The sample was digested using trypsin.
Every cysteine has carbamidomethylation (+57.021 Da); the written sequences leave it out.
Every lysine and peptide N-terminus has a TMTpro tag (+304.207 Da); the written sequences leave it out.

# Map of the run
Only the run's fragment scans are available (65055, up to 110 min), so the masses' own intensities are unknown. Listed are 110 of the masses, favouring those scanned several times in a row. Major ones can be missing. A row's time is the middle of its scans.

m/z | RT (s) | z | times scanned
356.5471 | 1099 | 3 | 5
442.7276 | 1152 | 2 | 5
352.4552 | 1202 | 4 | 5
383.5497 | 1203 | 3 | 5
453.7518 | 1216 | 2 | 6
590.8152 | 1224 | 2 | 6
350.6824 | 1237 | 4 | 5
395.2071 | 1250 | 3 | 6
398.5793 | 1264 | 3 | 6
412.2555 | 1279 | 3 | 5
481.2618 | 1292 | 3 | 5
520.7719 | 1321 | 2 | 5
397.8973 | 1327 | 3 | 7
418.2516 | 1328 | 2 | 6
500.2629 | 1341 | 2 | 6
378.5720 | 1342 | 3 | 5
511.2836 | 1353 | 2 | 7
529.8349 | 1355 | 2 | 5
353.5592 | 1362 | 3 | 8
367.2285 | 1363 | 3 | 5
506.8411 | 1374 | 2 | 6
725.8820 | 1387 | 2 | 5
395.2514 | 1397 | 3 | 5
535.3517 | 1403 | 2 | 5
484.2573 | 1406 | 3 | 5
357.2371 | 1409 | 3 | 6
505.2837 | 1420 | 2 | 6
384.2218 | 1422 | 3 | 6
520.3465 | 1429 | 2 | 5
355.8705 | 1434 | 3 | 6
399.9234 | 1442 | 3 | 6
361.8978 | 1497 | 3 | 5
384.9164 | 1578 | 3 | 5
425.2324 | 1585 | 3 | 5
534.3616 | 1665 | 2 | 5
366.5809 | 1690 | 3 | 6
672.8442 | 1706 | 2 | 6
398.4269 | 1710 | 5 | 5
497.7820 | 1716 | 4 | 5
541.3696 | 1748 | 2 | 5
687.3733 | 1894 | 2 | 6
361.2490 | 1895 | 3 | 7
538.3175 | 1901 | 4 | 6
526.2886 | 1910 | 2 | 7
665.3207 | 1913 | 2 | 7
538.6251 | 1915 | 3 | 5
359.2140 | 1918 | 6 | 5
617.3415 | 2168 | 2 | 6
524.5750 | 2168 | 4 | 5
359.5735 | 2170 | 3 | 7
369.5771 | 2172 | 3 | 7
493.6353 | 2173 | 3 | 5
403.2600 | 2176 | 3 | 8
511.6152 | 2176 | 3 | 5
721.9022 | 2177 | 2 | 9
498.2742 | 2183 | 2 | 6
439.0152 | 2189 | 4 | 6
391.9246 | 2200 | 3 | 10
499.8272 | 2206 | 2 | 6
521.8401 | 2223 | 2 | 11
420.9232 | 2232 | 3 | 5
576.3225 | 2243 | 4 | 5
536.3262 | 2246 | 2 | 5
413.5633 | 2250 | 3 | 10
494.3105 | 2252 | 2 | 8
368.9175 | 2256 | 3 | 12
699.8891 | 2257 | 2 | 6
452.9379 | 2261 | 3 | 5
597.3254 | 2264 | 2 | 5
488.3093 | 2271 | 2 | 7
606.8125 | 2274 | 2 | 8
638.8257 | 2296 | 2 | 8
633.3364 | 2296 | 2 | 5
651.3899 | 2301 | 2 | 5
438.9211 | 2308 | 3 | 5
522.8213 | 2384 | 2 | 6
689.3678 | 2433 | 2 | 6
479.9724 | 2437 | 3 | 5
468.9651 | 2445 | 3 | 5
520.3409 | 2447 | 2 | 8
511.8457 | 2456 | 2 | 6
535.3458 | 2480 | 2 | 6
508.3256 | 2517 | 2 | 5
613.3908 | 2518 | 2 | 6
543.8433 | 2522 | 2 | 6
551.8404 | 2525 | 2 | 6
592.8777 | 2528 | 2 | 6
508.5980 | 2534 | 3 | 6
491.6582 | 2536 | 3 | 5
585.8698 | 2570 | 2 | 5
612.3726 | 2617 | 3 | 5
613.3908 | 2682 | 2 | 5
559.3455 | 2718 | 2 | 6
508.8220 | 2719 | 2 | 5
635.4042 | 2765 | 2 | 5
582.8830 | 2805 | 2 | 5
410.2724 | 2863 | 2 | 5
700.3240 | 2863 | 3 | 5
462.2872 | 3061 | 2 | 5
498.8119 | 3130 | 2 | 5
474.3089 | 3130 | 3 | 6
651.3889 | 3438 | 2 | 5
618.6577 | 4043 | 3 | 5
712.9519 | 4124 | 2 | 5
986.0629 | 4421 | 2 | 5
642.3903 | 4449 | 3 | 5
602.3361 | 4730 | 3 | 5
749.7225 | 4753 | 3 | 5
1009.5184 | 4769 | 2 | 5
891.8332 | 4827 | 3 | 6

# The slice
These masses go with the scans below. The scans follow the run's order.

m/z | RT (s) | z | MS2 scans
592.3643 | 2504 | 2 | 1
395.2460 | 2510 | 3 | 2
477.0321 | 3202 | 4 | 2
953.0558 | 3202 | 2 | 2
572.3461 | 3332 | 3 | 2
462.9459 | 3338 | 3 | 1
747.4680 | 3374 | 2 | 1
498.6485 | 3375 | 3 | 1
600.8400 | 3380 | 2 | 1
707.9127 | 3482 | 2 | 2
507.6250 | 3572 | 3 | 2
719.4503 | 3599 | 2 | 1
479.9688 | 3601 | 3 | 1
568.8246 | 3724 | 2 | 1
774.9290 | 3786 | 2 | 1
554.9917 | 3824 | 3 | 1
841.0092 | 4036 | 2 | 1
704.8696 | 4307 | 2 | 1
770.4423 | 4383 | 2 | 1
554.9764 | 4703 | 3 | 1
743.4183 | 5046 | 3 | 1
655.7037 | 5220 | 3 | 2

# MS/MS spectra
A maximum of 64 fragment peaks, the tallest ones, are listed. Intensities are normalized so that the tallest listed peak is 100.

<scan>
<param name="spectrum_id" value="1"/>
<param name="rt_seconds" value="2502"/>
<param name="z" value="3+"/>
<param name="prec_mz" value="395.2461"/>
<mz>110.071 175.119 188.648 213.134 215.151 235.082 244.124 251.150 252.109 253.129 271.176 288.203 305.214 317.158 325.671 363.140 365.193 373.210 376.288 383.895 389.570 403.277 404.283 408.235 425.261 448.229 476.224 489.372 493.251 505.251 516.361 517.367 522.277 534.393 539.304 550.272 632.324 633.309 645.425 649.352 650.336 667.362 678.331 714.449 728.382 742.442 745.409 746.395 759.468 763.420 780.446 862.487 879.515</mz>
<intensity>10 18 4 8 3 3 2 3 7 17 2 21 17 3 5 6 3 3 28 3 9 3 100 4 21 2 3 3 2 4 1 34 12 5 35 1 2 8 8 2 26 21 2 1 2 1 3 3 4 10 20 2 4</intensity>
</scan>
Interpretation: VLQNHLR [99%]
Peak assignments: 175.119 y1, 288.203 y2, 425.261 y3, 213.134 y3 2+, 539.304 y4, 667.362 y5, 780.446 y6, 404.283 b1, 517.367 b2, 645.425 b3, 759.468 b4, 271.176 y2-NH3, 408.235 y3-NH3, 522.277 y4-NH3, 650.336 y5-NH3, 325.671 y5-NH3 2+, 763.420 y6-NH3, 742.442 b4-NH3, 376.288 a1, 489.372 a2, 389.570 prec-NH3 3+, 251.150 internal HL, 252.109 internal NH, 365.193 internal NHL, 493.251 internal LQNH, 110.071 Imm-H, 305.214 cleaved tag

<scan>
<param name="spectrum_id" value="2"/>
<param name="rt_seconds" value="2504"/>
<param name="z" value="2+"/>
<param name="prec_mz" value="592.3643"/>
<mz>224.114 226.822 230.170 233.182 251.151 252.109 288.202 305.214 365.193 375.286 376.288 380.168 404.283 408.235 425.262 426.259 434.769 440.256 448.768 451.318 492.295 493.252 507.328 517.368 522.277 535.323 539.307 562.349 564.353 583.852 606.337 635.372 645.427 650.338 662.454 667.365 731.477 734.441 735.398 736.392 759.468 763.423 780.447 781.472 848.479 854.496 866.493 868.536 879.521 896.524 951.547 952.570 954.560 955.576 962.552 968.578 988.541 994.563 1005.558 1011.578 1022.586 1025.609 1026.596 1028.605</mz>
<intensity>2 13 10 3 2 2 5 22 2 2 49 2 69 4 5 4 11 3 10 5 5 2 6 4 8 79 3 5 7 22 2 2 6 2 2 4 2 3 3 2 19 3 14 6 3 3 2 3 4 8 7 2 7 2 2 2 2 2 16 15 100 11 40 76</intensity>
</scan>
The same neutral mass as scan 1, at another charge and at about the same time. The peaks in common include that scan's b2, b3, b4, y2, y3, y4, y5 and y6.
Interpretation: VLQNHLR [99%]
Peak assignments: 288.202 y2, 425.262 y3, 539.307 y4, 667.365 y5, 780.447 y6, 404.283 b1, 517.368 b2, 645.427 b3, 759.468 b4, 896.524 b5, 448.768 b5 2+, 408.235 y3-NH3, 522.277 y4-NH3, 650.338 y5-NH3, 763.423 y6-NH3, 440.256 b5-NH3 2+, 376.288 a1, 731.477 a4, 868.536 a5, 583.852 prec-NH3 2+, 365.193 internal NHL, 380.168 internal QNH, 493.252 internal LQNH, 305.214 cleaved tag

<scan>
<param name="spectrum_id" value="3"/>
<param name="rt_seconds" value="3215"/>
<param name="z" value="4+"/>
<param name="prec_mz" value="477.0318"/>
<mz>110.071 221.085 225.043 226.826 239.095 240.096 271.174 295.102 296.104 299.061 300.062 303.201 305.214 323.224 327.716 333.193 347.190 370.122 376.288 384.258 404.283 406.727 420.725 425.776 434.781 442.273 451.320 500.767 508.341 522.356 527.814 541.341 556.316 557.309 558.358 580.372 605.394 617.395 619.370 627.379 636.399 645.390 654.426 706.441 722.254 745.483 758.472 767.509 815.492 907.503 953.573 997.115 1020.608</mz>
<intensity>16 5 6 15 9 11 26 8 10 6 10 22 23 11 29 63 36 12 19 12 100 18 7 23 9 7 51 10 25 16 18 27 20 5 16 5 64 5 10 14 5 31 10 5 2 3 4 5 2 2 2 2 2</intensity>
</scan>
Interpretation: VHLITADNTNAK [99%]
Peak assignments: 451.320 y1, 522.356 y2, 636.399 y3, 404.283 b1, 541.341 b2, 271.174 b2 2+, 654.426 b3, 327.716 b3 2+, 767.509 b4, 384.258 b4 2+, 434.781 b5 2+, 527.814 b7 2+, 619.370 y3-NH3, 425.776 b5-H2O 2+, 376.288 a1, 110.071 Imm-H, 305.214 cleaved tag

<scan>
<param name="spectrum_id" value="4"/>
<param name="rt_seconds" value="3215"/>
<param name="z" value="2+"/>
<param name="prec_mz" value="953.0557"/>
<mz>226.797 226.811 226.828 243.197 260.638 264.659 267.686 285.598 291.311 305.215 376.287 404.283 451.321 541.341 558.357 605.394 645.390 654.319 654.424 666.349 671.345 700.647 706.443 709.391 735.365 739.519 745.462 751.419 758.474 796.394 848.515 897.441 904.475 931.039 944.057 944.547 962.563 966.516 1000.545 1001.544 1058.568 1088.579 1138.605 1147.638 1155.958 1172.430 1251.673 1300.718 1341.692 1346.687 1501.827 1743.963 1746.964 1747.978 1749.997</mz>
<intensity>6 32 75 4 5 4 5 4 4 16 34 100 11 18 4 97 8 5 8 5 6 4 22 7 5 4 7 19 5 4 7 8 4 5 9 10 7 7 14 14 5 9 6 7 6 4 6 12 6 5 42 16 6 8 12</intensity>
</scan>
The same neutral mass as scan 3, at another charge and at about the same time. Recurring here: that scan's b1, b2, b3 and y1.
Interpretation: VHLITADNTNAK [99%]
Peak assignments: 451.321 y1, 966.516 y6, 1138.605 y8, 1251.673 y9, 1501.827 y11, 751.419 y11 2+, 404.283 b1, 541.341 b2, 654.424 b3, 376.287 a1, 944.057 prec-H2O 2+, 944.547 prec-NH3 2+, 305.215 cleaved tag

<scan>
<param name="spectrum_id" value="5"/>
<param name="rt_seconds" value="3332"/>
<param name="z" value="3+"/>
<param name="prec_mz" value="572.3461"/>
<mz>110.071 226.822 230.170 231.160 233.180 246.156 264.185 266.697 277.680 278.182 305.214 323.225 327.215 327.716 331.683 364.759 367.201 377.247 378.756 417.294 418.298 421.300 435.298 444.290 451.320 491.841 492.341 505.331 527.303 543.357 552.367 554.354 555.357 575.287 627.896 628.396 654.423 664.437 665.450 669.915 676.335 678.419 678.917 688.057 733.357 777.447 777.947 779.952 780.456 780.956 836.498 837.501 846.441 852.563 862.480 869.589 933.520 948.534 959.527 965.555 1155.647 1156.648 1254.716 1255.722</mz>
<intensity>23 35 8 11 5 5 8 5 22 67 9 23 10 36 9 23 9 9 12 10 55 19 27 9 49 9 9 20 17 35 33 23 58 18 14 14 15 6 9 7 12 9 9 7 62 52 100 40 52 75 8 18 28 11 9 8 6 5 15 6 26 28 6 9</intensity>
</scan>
Interpretation: RVPVLIGTGGTNAR [99%]
Peak assignments: 246.156 y2, 575.287 y6, 676.335 y7, 733.357 y8, 846.441 y9, 959.527 y10, 1155.647 y12, 1254.716 y13, 231.160 b1 2+, 378.756 b4 2+, 869.589 b5, 435.298 b5 2+, 491.841 b6 2+, 627.896 b10 2+, 678.419 b11 2+, 543.357 b2-NH3, 852.563 b5-NH3, 305.214 cleaved tag, 492.341 b6 2+ iso1, 628.396 b10 2+ iso1, 678.917 b11 2+ iso1, 1156.648 y12 iso1, 1255.722 y13 iso1

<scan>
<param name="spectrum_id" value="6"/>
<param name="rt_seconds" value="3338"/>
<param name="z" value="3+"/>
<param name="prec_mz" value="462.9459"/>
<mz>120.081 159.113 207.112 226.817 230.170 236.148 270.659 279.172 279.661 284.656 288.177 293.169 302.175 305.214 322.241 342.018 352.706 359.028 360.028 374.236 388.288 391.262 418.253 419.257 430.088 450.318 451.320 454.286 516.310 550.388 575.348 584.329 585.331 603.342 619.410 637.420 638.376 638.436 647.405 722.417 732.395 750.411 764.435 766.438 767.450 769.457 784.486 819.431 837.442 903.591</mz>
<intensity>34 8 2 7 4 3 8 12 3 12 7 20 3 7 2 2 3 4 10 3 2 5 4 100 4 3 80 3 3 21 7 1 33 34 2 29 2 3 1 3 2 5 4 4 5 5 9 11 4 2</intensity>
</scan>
Interpretation: NPSFSVK [99%]
Peak assignments: 451.320 y1, 550.388 y2, 637.420 y3, 784.486 y4, 419.257 b1, 516.310 b2, 603.342 b3, 750.411 b4, 837.442 b5, 619.410 y3-H2O, 585.331 b3-H2O, 732.395 b4-H2O, 819.431 b5-H2O, 391.262 a1, 575.348 a3, 722.417 a4, 120.081 Imm-F, 305.214 cleaved tag

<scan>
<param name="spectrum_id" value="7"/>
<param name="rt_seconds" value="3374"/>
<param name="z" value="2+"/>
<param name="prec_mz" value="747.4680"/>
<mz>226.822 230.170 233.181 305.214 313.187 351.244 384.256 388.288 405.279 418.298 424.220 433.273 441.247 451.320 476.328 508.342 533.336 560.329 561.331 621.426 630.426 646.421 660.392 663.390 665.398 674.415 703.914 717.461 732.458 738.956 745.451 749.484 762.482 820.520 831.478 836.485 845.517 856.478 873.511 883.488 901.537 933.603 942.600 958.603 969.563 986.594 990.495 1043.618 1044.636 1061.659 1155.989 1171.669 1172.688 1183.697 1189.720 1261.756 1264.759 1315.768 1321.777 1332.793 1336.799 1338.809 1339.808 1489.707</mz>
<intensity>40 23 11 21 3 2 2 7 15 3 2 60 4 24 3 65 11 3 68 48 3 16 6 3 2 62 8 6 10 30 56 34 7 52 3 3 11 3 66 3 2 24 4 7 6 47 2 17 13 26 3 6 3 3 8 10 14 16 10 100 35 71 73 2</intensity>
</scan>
Interpretation: QQLAQLGK [99%]
Peak assignments: 451.320 y1, 508.342 y2, 621.426 y3, 749.484 y4, 820.520 y5, 933.603 y6, 1061.659 y7, 433.273 b1, 561.331 b2, 674.415 b3, 745.451 b4, 873.511 b5, 986.594 b6, 1043.618 b7, 732.458 y4-NH3, 1044.636 y7-NH3, 856.478 b5-NH3, 969.563 b6-NH3, 405.279 a1, 533.336 a2, 646.421 a3, 717.461 a4, 845.517 a5, 958.603 a6, 738.956 prec-NH3 2+, 313.187 internal QLA, 441.247 internal QLAQ, 305.214 cleaved tag

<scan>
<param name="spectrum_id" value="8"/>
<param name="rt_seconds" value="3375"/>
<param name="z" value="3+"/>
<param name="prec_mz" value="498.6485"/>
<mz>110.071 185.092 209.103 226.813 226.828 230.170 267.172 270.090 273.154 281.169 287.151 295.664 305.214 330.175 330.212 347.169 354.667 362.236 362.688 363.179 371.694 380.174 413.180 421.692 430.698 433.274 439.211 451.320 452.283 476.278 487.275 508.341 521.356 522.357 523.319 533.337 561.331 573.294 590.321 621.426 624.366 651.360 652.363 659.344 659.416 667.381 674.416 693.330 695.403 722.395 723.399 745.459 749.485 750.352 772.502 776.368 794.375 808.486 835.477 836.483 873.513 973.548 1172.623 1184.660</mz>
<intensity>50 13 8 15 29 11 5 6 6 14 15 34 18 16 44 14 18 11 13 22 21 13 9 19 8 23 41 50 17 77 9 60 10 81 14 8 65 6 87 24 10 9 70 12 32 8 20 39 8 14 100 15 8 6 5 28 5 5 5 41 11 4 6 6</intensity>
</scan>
The same neutral mass as scan 7, in a different charge state and at about the same time. Recurring here: scan 7's b2, b3, b4, b5, y1, y2, y3 and y4.
Interpretation: QQLAQLGK [99%]
Peak assignments: 451.320 y1, 508.341 y2, 621.426 y3, 749.485 y4, 433.274 b1, 561.331 b2, 674.416 b3, 745.459 b4, 873.513 b5, 533.337 a2, 305.214 cleaved tag
Likely co-fragmented peptide: FAEAIHAK, charge 3, m/z 498.97; its peaks: 522.357 y2, 523.319 b2, 652.363 b3, 659.416 y3, 723.399 b4, 772.502 y4, 836.483 b5, 973.548 b6

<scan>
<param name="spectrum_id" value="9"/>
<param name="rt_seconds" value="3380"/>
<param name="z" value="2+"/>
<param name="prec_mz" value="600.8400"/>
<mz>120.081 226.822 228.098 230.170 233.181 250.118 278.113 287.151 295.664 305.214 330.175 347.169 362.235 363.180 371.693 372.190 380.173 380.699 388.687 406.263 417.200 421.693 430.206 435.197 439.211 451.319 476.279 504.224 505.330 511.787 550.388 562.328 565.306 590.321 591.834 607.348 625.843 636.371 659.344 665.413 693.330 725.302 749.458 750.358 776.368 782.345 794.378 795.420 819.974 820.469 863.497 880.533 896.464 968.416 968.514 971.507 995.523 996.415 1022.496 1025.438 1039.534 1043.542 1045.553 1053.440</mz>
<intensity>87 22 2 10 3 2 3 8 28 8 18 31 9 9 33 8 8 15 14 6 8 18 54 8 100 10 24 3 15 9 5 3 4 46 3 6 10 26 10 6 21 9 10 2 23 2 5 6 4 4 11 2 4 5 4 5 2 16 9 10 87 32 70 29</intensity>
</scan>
Interpretation: TVMLNYR [90%]
Peak assignments: 565.306 y4, 795.420 y6, 406.263 b1, 505.330 b2, 636.371 b3, 749.458 b4, 863.497 b5, 435.197 y3-NH3, 591.834 prec-H2O 2+, 305.214 cleaved tag

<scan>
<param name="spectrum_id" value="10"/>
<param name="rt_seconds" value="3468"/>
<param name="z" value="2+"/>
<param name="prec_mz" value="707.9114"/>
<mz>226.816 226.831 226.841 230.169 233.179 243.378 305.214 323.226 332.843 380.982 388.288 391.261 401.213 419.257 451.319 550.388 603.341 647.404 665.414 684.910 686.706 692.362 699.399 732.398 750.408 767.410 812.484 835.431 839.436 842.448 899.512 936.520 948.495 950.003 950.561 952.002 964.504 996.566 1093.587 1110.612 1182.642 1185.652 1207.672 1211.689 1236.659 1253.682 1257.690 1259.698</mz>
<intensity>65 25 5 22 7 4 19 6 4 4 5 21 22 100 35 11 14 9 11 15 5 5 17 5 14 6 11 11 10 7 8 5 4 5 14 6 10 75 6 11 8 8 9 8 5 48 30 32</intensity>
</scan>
Against scan 6, this peptide measures about 27.99 Da heavier. The peaks in common include that scan's b1, b3, b4, y1 and y2. Moved by the same mass: that scan's y3 to 665.414, y4 to 812.484.
Interpretation: NPSFS(fo)VK [90%]
Peak assignments: 451.319 y1, 550.388 y2, 665.414 y3, 812.484 y4, 899.512 y5, 996.566 y6, 419.257 b1, 603.341 b3, 750.408 b4, 964.504 b6, 647.404 y3-H2O, 732.398 b4-H2O, 391.261 a1, 699.399 prec-NH3 2+, 305.214 cleaved tag

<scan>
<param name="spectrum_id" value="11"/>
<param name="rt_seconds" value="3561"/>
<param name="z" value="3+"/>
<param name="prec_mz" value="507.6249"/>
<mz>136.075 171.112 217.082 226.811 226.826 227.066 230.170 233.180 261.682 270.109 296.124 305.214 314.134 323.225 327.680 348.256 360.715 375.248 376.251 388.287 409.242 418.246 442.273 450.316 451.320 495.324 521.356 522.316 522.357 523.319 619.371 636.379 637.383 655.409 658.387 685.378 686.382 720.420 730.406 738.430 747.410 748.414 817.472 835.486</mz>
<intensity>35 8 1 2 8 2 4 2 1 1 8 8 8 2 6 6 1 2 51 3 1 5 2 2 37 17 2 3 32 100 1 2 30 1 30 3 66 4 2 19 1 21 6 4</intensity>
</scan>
Interpretation: AFYPTDAK [99%]
Peak assignments: 451.320 y1, 522.357 y2, 261.682 y2 2+, 637.383 y3, 738.430 y4, 835.486 y5, 418.246 y5 2+, 376.251 b1, 523.319 b2, 686.382 b3, 619.371 y3-H2O, 720.420 y4-H2O, 360.715 y4-H2O 2+, 817.472 y5-H2O, 409.242 y5-H2O 2+, 348.256 a1, 495.324 a2, 658.387 a3, 217.082 internal TD, 296.124 internal PTD-H2O, 314.134 internal PTD, 136.075 Imm-Y, 305.214 cleaved tag

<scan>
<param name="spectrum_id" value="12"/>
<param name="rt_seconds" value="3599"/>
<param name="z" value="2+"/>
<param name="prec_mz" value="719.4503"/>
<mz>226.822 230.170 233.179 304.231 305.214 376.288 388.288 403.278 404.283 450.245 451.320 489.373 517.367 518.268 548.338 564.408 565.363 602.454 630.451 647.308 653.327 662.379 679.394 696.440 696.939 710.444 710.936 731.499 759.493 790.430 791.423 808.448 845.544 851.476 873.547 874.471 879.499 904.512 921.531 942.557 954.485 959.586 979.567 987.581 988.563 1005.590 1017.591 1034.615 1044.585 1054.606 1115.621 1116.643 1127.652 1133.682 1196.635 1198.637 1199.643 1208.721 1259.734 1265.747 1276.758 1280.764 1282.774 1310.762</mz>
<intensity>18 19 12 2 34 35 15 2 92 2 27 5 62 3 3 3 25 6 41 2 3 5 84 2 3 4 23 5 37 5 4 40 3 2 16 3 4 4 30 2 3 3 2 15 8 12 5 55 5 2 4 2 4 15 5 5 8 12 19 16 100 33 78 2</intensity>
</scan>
Interpretation: VLLENNK [99%]
Peak assignments: 451.320 y1, 565.363 y2, 808.448 y4, 921.531 y5, 1034.615 y6, 404.283 b1, 517.367 b2, 630.451 b3, 759.493 b4, 987.581 b6, 548.338 y2-NH3, 662.379 y3-NH3, 791.423 y4-NH3, 904.512 y5-NH3, 1017.591 y6-NH3, 376.288 a1, 489.373 a2, 602.454 a3, 731.499 a4, 959.586 a6, 710.444 prec-H2O 2+, 710.936 prec-NH3 2+, 305.214 cleaved tag

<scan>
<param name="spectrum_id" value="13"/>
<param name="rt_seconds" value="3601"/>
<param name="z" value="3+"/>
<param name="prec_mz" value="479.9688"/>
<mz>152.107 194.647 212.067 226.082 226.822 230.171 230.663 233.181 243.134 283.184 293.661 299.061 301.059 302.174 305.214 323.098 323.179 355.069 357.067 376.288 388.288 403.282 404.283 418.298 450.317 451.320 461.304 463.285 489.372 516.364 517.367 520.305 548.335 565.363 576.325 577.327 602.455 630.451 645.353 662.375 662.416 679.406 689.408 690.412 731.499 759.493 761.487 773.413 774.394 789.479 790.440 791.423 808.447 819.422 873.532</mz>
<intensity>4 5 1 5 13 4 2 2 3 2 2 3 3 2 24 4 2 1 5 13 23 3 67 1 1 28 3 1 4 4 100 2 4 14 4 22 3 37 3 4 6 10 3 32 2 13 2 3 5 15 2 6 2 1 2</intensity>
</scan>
Same neutral mass as scan 12, in a different charge state and at about the same time. Shared peaks include that scan's b1, b2, b3, b4, y1, y2 and y4.
Interpretation: VLLENNK [99%]
Peak assignments: 451.320 y1, 565.363 y2, 283.184 y2 2+, 679.406 y3, 808.447 y4, 404.283 b1, 517.367 b2, 630.451 b3, 759.493 b4, 873.532 b5, 548.335 y2-NH3, 662.375 y3-NH3, 790.440 y4-H2O, 791.423 y4-NH3, 376.288 a1, 489.372 a2, 602.455 a3, 731.499 a4, 243.134 internal LE, 305.214 cleaved tag

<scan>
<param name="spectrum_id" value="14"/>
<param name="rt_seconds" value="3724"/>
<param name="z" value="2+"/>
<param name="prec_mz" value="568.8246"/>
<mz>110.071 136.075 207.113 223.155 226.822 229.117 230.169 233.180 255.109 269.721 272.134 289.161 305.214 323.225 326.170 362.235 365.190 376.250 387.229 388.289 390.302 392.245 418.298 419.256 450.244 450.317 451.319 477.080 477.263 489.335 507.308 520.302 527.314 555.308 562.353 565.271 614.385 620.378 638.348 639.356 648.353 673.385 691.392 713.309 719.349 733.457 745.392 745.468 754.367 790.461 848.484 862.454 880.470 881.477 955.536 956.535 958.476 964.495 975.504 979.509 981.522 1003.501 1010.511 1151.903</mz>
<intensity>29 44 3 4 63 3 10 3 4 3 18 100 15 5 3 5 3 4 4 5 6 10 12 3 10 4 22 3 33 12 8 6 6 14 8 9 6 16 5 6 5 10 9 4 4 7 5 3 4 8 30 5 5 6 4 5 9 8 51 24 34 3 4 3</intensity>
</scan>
Interpretation: LAMLDNR [85%]; or none of these [15%]
Peak assignments: 289.161 y2, 719.349 y6, 418.298 b1, 489.335 b2, 620.378 b3, 733.457 b4, 848.484 b5, 272.134 y2-NH3, 390.302 a1, 305.214 cleaved tag

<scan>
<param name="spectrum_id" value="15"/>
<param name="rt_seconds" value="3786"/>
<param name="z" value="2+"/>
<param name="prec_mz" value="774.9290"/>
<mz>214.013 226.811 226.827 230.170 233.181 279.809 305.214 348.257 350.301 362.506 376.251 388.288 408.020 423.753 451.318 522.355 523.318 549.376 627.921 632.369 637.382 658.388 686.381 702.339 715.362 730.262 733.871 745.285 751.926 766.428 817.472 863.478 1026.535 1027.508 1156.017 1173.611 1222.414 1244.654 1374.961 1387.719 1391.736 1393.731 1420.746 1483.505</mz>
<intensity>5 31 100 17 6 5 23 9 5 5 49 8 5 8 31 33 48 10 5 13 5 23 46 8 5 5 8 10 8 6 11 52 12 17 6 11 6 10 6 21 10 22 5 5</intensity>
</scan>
Against scan 11, this peptide measures about 27.99 Da heavier. The peaks in common include scan 11's b1, b2, b3, y1, y2 and y3. Moved by the same mass: scan 11's y4 to 766.428, y5 to 863.478.
Interpretation: AFYPT(fo)DAK [90%]
Peak assignments: 451.318 y1, 522.355 y2, 637.382 y3, 766.428 y4, 863.478 y5, 1026.535 y6, 1173.611 y7, 376.251 b1, 523.318 b2, 686.381 b3, 1027.508 b6, 348.257 a1, 658.388 a3, 305.214 cleaved tag

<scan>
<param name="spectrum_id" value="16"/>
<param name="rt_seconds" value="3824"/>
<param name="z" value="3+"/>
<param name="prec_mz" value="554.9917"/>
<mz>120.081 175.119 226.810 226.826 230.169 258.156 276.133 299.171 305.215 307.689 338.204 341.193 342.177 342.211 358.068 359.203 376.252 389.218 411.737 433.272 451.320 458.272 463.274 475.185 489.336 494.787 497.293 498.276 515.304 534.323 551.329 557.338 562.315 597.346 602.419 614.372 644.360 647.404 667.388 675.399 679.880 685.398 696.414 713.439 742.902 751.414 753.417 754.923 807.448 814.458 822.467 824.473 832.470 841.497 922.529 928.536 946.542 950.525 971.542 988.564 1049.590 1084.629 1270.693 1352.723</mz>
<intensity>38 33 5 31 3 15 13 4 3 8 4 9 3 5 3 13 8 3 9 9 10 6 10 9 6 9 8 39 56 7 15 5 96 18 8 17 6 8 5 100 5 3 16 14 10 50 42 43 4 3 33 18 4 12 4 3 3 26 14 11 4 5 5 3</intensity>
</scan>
Interpretation: AGEIFQVVPSRR [99%]
Peak assignments: 175.119 y1, 515.304 y4, 258.156 y4 2+, 614.372 y5, 307.689 y5 2+, 713.439 y6, 841.497 y7, 988.564 y8, 494.787 y8 2+, 551.329 y9 2+, 644.360 y11 2+, 376.252 b1, 433.272 b2, 562.315 b3, 675.399 b4, 822.467 b5, 950.525 b6, 1049.590 b7, 497.293 y4-H2O, 498.276 y4-NH3, 597.346 y5-NH3, 696.414 y6-NH3, 824.473 y7-NH3, 971.542 y8-NH3, 1084.629 y9-NH3, 1270.693 y11-NH3, 534.323 a3, 647.404 a4, 922.529 a6, 276.133 internal FQ, 341.193 internal PSR, 389.218 internal IFQ, 120.081 Imm-F, 305.215 cleaved tag

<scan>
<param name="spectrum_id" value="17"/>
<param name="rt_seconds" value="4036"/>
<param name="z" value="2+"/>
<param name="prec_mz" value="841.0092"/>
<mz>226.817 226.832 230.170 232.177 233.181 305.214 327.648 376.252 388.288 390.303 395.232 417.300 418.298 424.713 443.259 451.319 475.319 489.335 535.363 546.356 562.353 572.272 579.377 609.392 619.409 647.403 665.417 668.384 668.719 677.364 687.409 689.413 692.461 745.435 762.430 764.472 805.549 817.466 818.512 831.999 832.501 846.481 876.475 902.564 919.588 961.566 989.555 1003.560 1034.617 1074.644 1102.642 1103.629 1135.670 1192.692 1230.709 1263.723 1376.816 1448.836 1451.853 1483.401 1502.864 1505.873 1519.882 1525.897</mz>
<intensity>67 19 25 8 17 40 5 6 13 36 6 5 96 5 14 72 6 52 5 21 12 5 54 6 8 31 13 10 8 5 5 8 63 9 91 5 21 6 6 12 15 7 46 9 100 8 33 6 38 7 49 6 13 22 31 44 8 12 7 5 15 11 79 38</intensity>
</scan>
Interpretation: LAGTN(deam)NILQK [99%]
Peak assignments: 451.319 y1, 579.377 y2, 692.461 y3, 805.549 y4, 919.588 y5, 1034.617 y6, 1135.670 y7, 1192.692 y8, 1263.723 y9, 418.298 b1, 489.335 b2, 546.356 b3, 647.403 b4, 762.430 b5, 876.475 b6, 989.555 b7, 1102.642 b8, 1230.709 b9, 562.353 y2-NH3, 902.564 y5-NH3, 390.303 a1, 619.409 a4, 961.566 a7, 1074.644 a8, 831.999 prec-H2O 2+, 832.501 prec-NH3 2+, 305.214 cleaved tag

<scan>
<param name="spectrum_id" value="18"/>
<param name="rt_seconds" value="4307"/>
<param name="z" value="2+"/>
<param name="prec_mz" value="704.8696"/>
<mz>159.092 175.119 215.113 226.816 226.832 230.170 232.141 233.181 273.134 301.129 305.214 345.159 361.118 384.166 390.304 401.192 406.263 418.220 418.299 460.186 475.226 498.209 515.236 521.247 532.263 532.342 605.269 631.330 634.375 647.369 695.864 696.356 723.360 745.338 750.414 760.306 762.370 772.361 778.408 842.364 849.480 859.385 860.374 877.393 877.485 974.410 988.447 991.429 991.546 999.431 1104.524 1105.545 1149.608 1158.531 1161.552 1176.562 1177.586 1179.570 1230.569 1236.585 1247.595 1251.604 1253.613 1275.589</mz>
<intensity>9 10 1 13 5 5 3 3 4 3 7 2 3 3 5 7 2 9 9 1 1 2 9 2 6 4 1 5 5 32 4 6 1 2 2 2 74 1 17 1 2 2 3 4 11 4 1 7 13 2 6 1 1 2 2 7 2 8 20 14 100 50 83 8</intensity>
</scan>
Interpretation: LNDMVNWGR [99%]
Peak assignments: 175.119 y1, 232.141 y2, 418.220 y3, 532.263 y4, 631.330 y5, 762.370 y6, 877.393 y7, 418.299 b1, 532.342 b2, 647.369 b3, 778.408 b4, 877.485 b5, 215.113 y2-NH3, 401.192 y3-NH3, 515.236 y4-NH3, 745.338 y6-NH3, 859.385 y7-H2O, 860.374 y7-NH3, 974.410 y8-NH3, 390.304 a1, 750.414 a4, 849.480 a5, 695.864 prec-H2O 2+, 696.356 prec-NH3 2+, 345.159 internal MVN, 361.118 internal NDM, 460.186 internal NDMV, 159.092 Imm-W, 305.214 cleaved tag

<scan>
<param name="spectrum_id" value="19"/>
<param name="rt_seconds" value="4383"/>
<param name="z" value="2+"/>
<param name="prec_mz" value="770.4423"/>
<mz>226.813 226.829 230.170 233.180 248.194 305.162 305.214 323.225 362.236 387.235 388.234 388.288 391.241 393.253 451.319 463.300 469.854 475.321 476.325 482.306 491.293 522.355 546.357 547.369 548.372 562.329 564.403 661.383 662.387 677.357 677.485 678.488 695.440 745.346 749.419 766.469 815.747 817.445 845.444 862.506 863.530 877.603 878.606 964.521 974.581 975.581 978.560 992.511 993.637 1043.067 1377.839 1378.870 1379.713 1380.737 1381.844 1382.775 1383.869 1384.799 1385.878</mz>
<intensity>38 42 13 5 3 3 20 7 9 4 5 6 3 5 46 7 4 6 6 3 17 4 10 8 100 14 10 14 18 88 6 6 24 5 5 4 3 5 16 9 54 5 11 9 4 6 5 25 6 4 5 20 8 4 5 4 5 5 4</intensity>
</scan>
Interpretation: WADPAFPK [99%]
Peak assignments: 451.319 y1, 548.372 y2, 695.440 y3, 863.530 y5, 978.560 y6, 491.293 b1, 562.329 b2, 677.357 b3, 845.444 b5, 992.511 b6, 463.300 a1, 964.521 a6, 305.214 cleaved tag

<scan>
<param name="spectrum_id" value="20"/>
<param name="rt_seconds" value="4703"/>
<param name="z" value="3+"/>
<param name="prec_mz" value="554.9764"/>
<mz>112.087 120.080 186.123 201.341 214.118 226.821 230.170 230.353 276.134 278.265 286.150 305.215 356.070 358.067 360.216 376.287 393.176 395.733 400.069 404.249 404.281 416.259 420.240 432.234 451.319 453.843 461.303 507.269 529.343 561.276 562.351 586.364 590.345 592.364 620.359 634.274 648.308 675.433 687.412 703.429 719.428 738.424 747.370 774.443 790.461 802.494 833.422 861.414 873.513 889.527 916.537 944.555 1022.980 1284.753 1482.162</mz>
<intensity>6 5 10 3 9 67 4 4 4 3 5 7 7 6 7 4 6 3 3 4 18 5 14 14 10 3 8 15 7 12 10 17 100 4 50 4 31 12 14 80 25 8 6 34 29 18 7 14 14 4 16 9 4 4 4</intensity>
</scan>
Interpretation: unknown

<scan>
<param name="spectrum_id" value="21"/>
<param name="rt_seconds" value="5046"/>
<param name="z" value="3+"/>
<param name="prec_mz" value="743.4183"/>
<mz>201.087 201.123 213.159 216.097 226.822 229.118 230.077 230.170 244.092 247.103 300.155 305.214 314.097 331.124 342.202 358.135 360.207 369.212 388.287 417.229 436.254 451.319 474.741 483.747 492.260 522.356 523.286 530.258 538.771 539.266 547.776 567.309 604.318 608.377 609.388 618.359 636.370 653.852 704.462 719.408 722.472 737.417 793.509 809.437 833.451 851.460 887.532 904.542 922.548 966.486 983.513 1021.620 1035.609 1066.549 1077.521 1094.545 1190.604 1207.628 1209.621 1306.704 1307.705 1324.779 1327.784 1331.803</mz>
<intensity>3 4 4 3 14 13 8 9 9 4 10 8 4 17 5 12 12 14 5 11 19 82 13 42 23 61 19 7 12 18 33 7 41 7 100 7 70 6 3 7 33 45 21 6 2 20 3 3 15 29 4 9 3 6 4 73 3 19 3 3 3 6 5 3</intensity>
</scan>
Interpretation: MSLTNDQIVEALSAK [99%]
Peak assignments: 451.319 y1, 522.356 y2, 609.388 y3, 722.472 y4, 793.509 y5, 922.548 y6, 1021.620 y7, 436.254 b1, 523.286 b2, 636.370 b3, 737.417 b4, 851.460 b5, 966.486 b6, 1094.545 b7, 1207.628 b8, 1306.704 b9, 704.462 y4-H2O, 904.542 y6-H2O, 618.359 b3-H2O, 719.408 b4-H2O, 833.451 b5-H2O, 1077.521 b7-NH3, 1190.604 b8-NH3, 608.377 a3, 1066.549 a7, 201.087 internal EA, 201.123 internal SL, 213.159 internal IV, 216.097 internal TN, 229.118 internal VE, 230.077 internal ND, 244.092 internal DQ, 300.155 internal VEA, 331.124 internal TND, 342.202 internal IVE, 358.135 internal NDQ, 305.214 cleaved tag, 1307.705 b9 iso1

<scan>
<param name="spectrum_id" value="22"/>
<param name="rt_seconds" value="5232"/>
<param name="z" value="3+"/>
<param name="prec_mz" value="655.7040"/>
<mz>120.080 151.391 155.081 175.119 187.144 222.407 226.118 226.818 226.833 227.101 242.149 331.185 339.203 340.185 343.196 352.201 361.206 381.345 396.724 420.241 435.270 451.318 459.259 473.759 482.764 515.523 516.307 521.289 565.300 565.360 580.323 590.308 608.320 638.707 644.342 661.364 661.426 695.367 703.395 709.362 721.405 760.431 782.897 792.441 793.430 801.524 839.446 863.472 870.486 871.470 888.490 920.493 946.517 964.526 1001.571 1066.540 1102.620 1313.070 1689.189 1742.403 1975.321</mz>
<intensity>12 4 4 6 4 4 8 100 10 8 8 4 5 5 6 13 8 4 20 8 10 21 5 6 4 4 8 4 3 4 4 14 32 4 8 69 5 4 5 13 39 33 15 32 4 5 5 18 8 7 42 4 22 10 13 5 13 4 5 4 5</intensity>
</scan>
Interpretation: DTSLAATIQVPELFR [99%]
Peak assignments: 175.119 y1, 435.270 y3, 661.364 y5, 331.185 y5 2+, 760.431 y6, 888.490 y7, 1001.571 y8, 1102.620 y9, 420.241 b1, 521.289 b2, 608.320 b3, 721.405 b4, 792.441 b5, 863.472 b6, 964.526 b7, 644.342 y5-NH3, 870.486 y7-H2O, 871.470 y7-NH3, 590.308 b3-H2O, 703.395 b4-H2O, 946.517 b7-H2O, 580.323 a3, 227.101 internal PE, 242.149 internal IQ, 340.185 internal PEL, 343.196 internal TIQ, 120.080 Imm-F

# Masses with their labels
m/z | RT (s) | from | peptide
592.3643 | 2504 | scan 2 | VLQNHLR
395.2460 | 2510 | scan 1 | VLQNHLR
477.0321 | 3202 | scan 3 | VHLITADNTNAK
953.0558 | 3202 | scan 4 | VHLITADNTNAK
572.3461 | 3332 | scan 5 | RVPVLIGTGGTNAR
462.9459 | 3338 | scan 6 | NPSFSVK
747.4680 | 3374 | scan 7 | QQLAQLGK
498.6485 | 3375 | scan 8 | QQLAQLGK
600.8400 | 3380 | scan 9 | TVMLNYR
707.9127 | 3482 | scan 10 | NPSFS(fo)VK
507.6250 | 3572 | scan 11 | AFYPTDAK
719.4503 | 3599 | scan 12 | VLLENNK
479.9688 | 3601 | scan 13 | VLLENNK
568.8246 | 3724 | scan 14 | LAMLDNR
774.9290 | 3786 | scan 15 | AFYPT(fo)DAK
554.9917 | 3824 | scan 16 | AGEIFQVVPSRR
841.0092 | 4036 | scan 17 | LAGTN(deam)NILQK
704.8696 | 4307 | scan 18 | LNDMVNWGR
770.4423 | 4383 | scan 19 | WADPAFPK
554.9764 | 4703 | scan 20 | not assigned
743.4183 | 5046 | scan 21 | MSLTNDQIVEALSAK
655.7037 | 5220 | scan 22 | DTSLAATIQVPELFR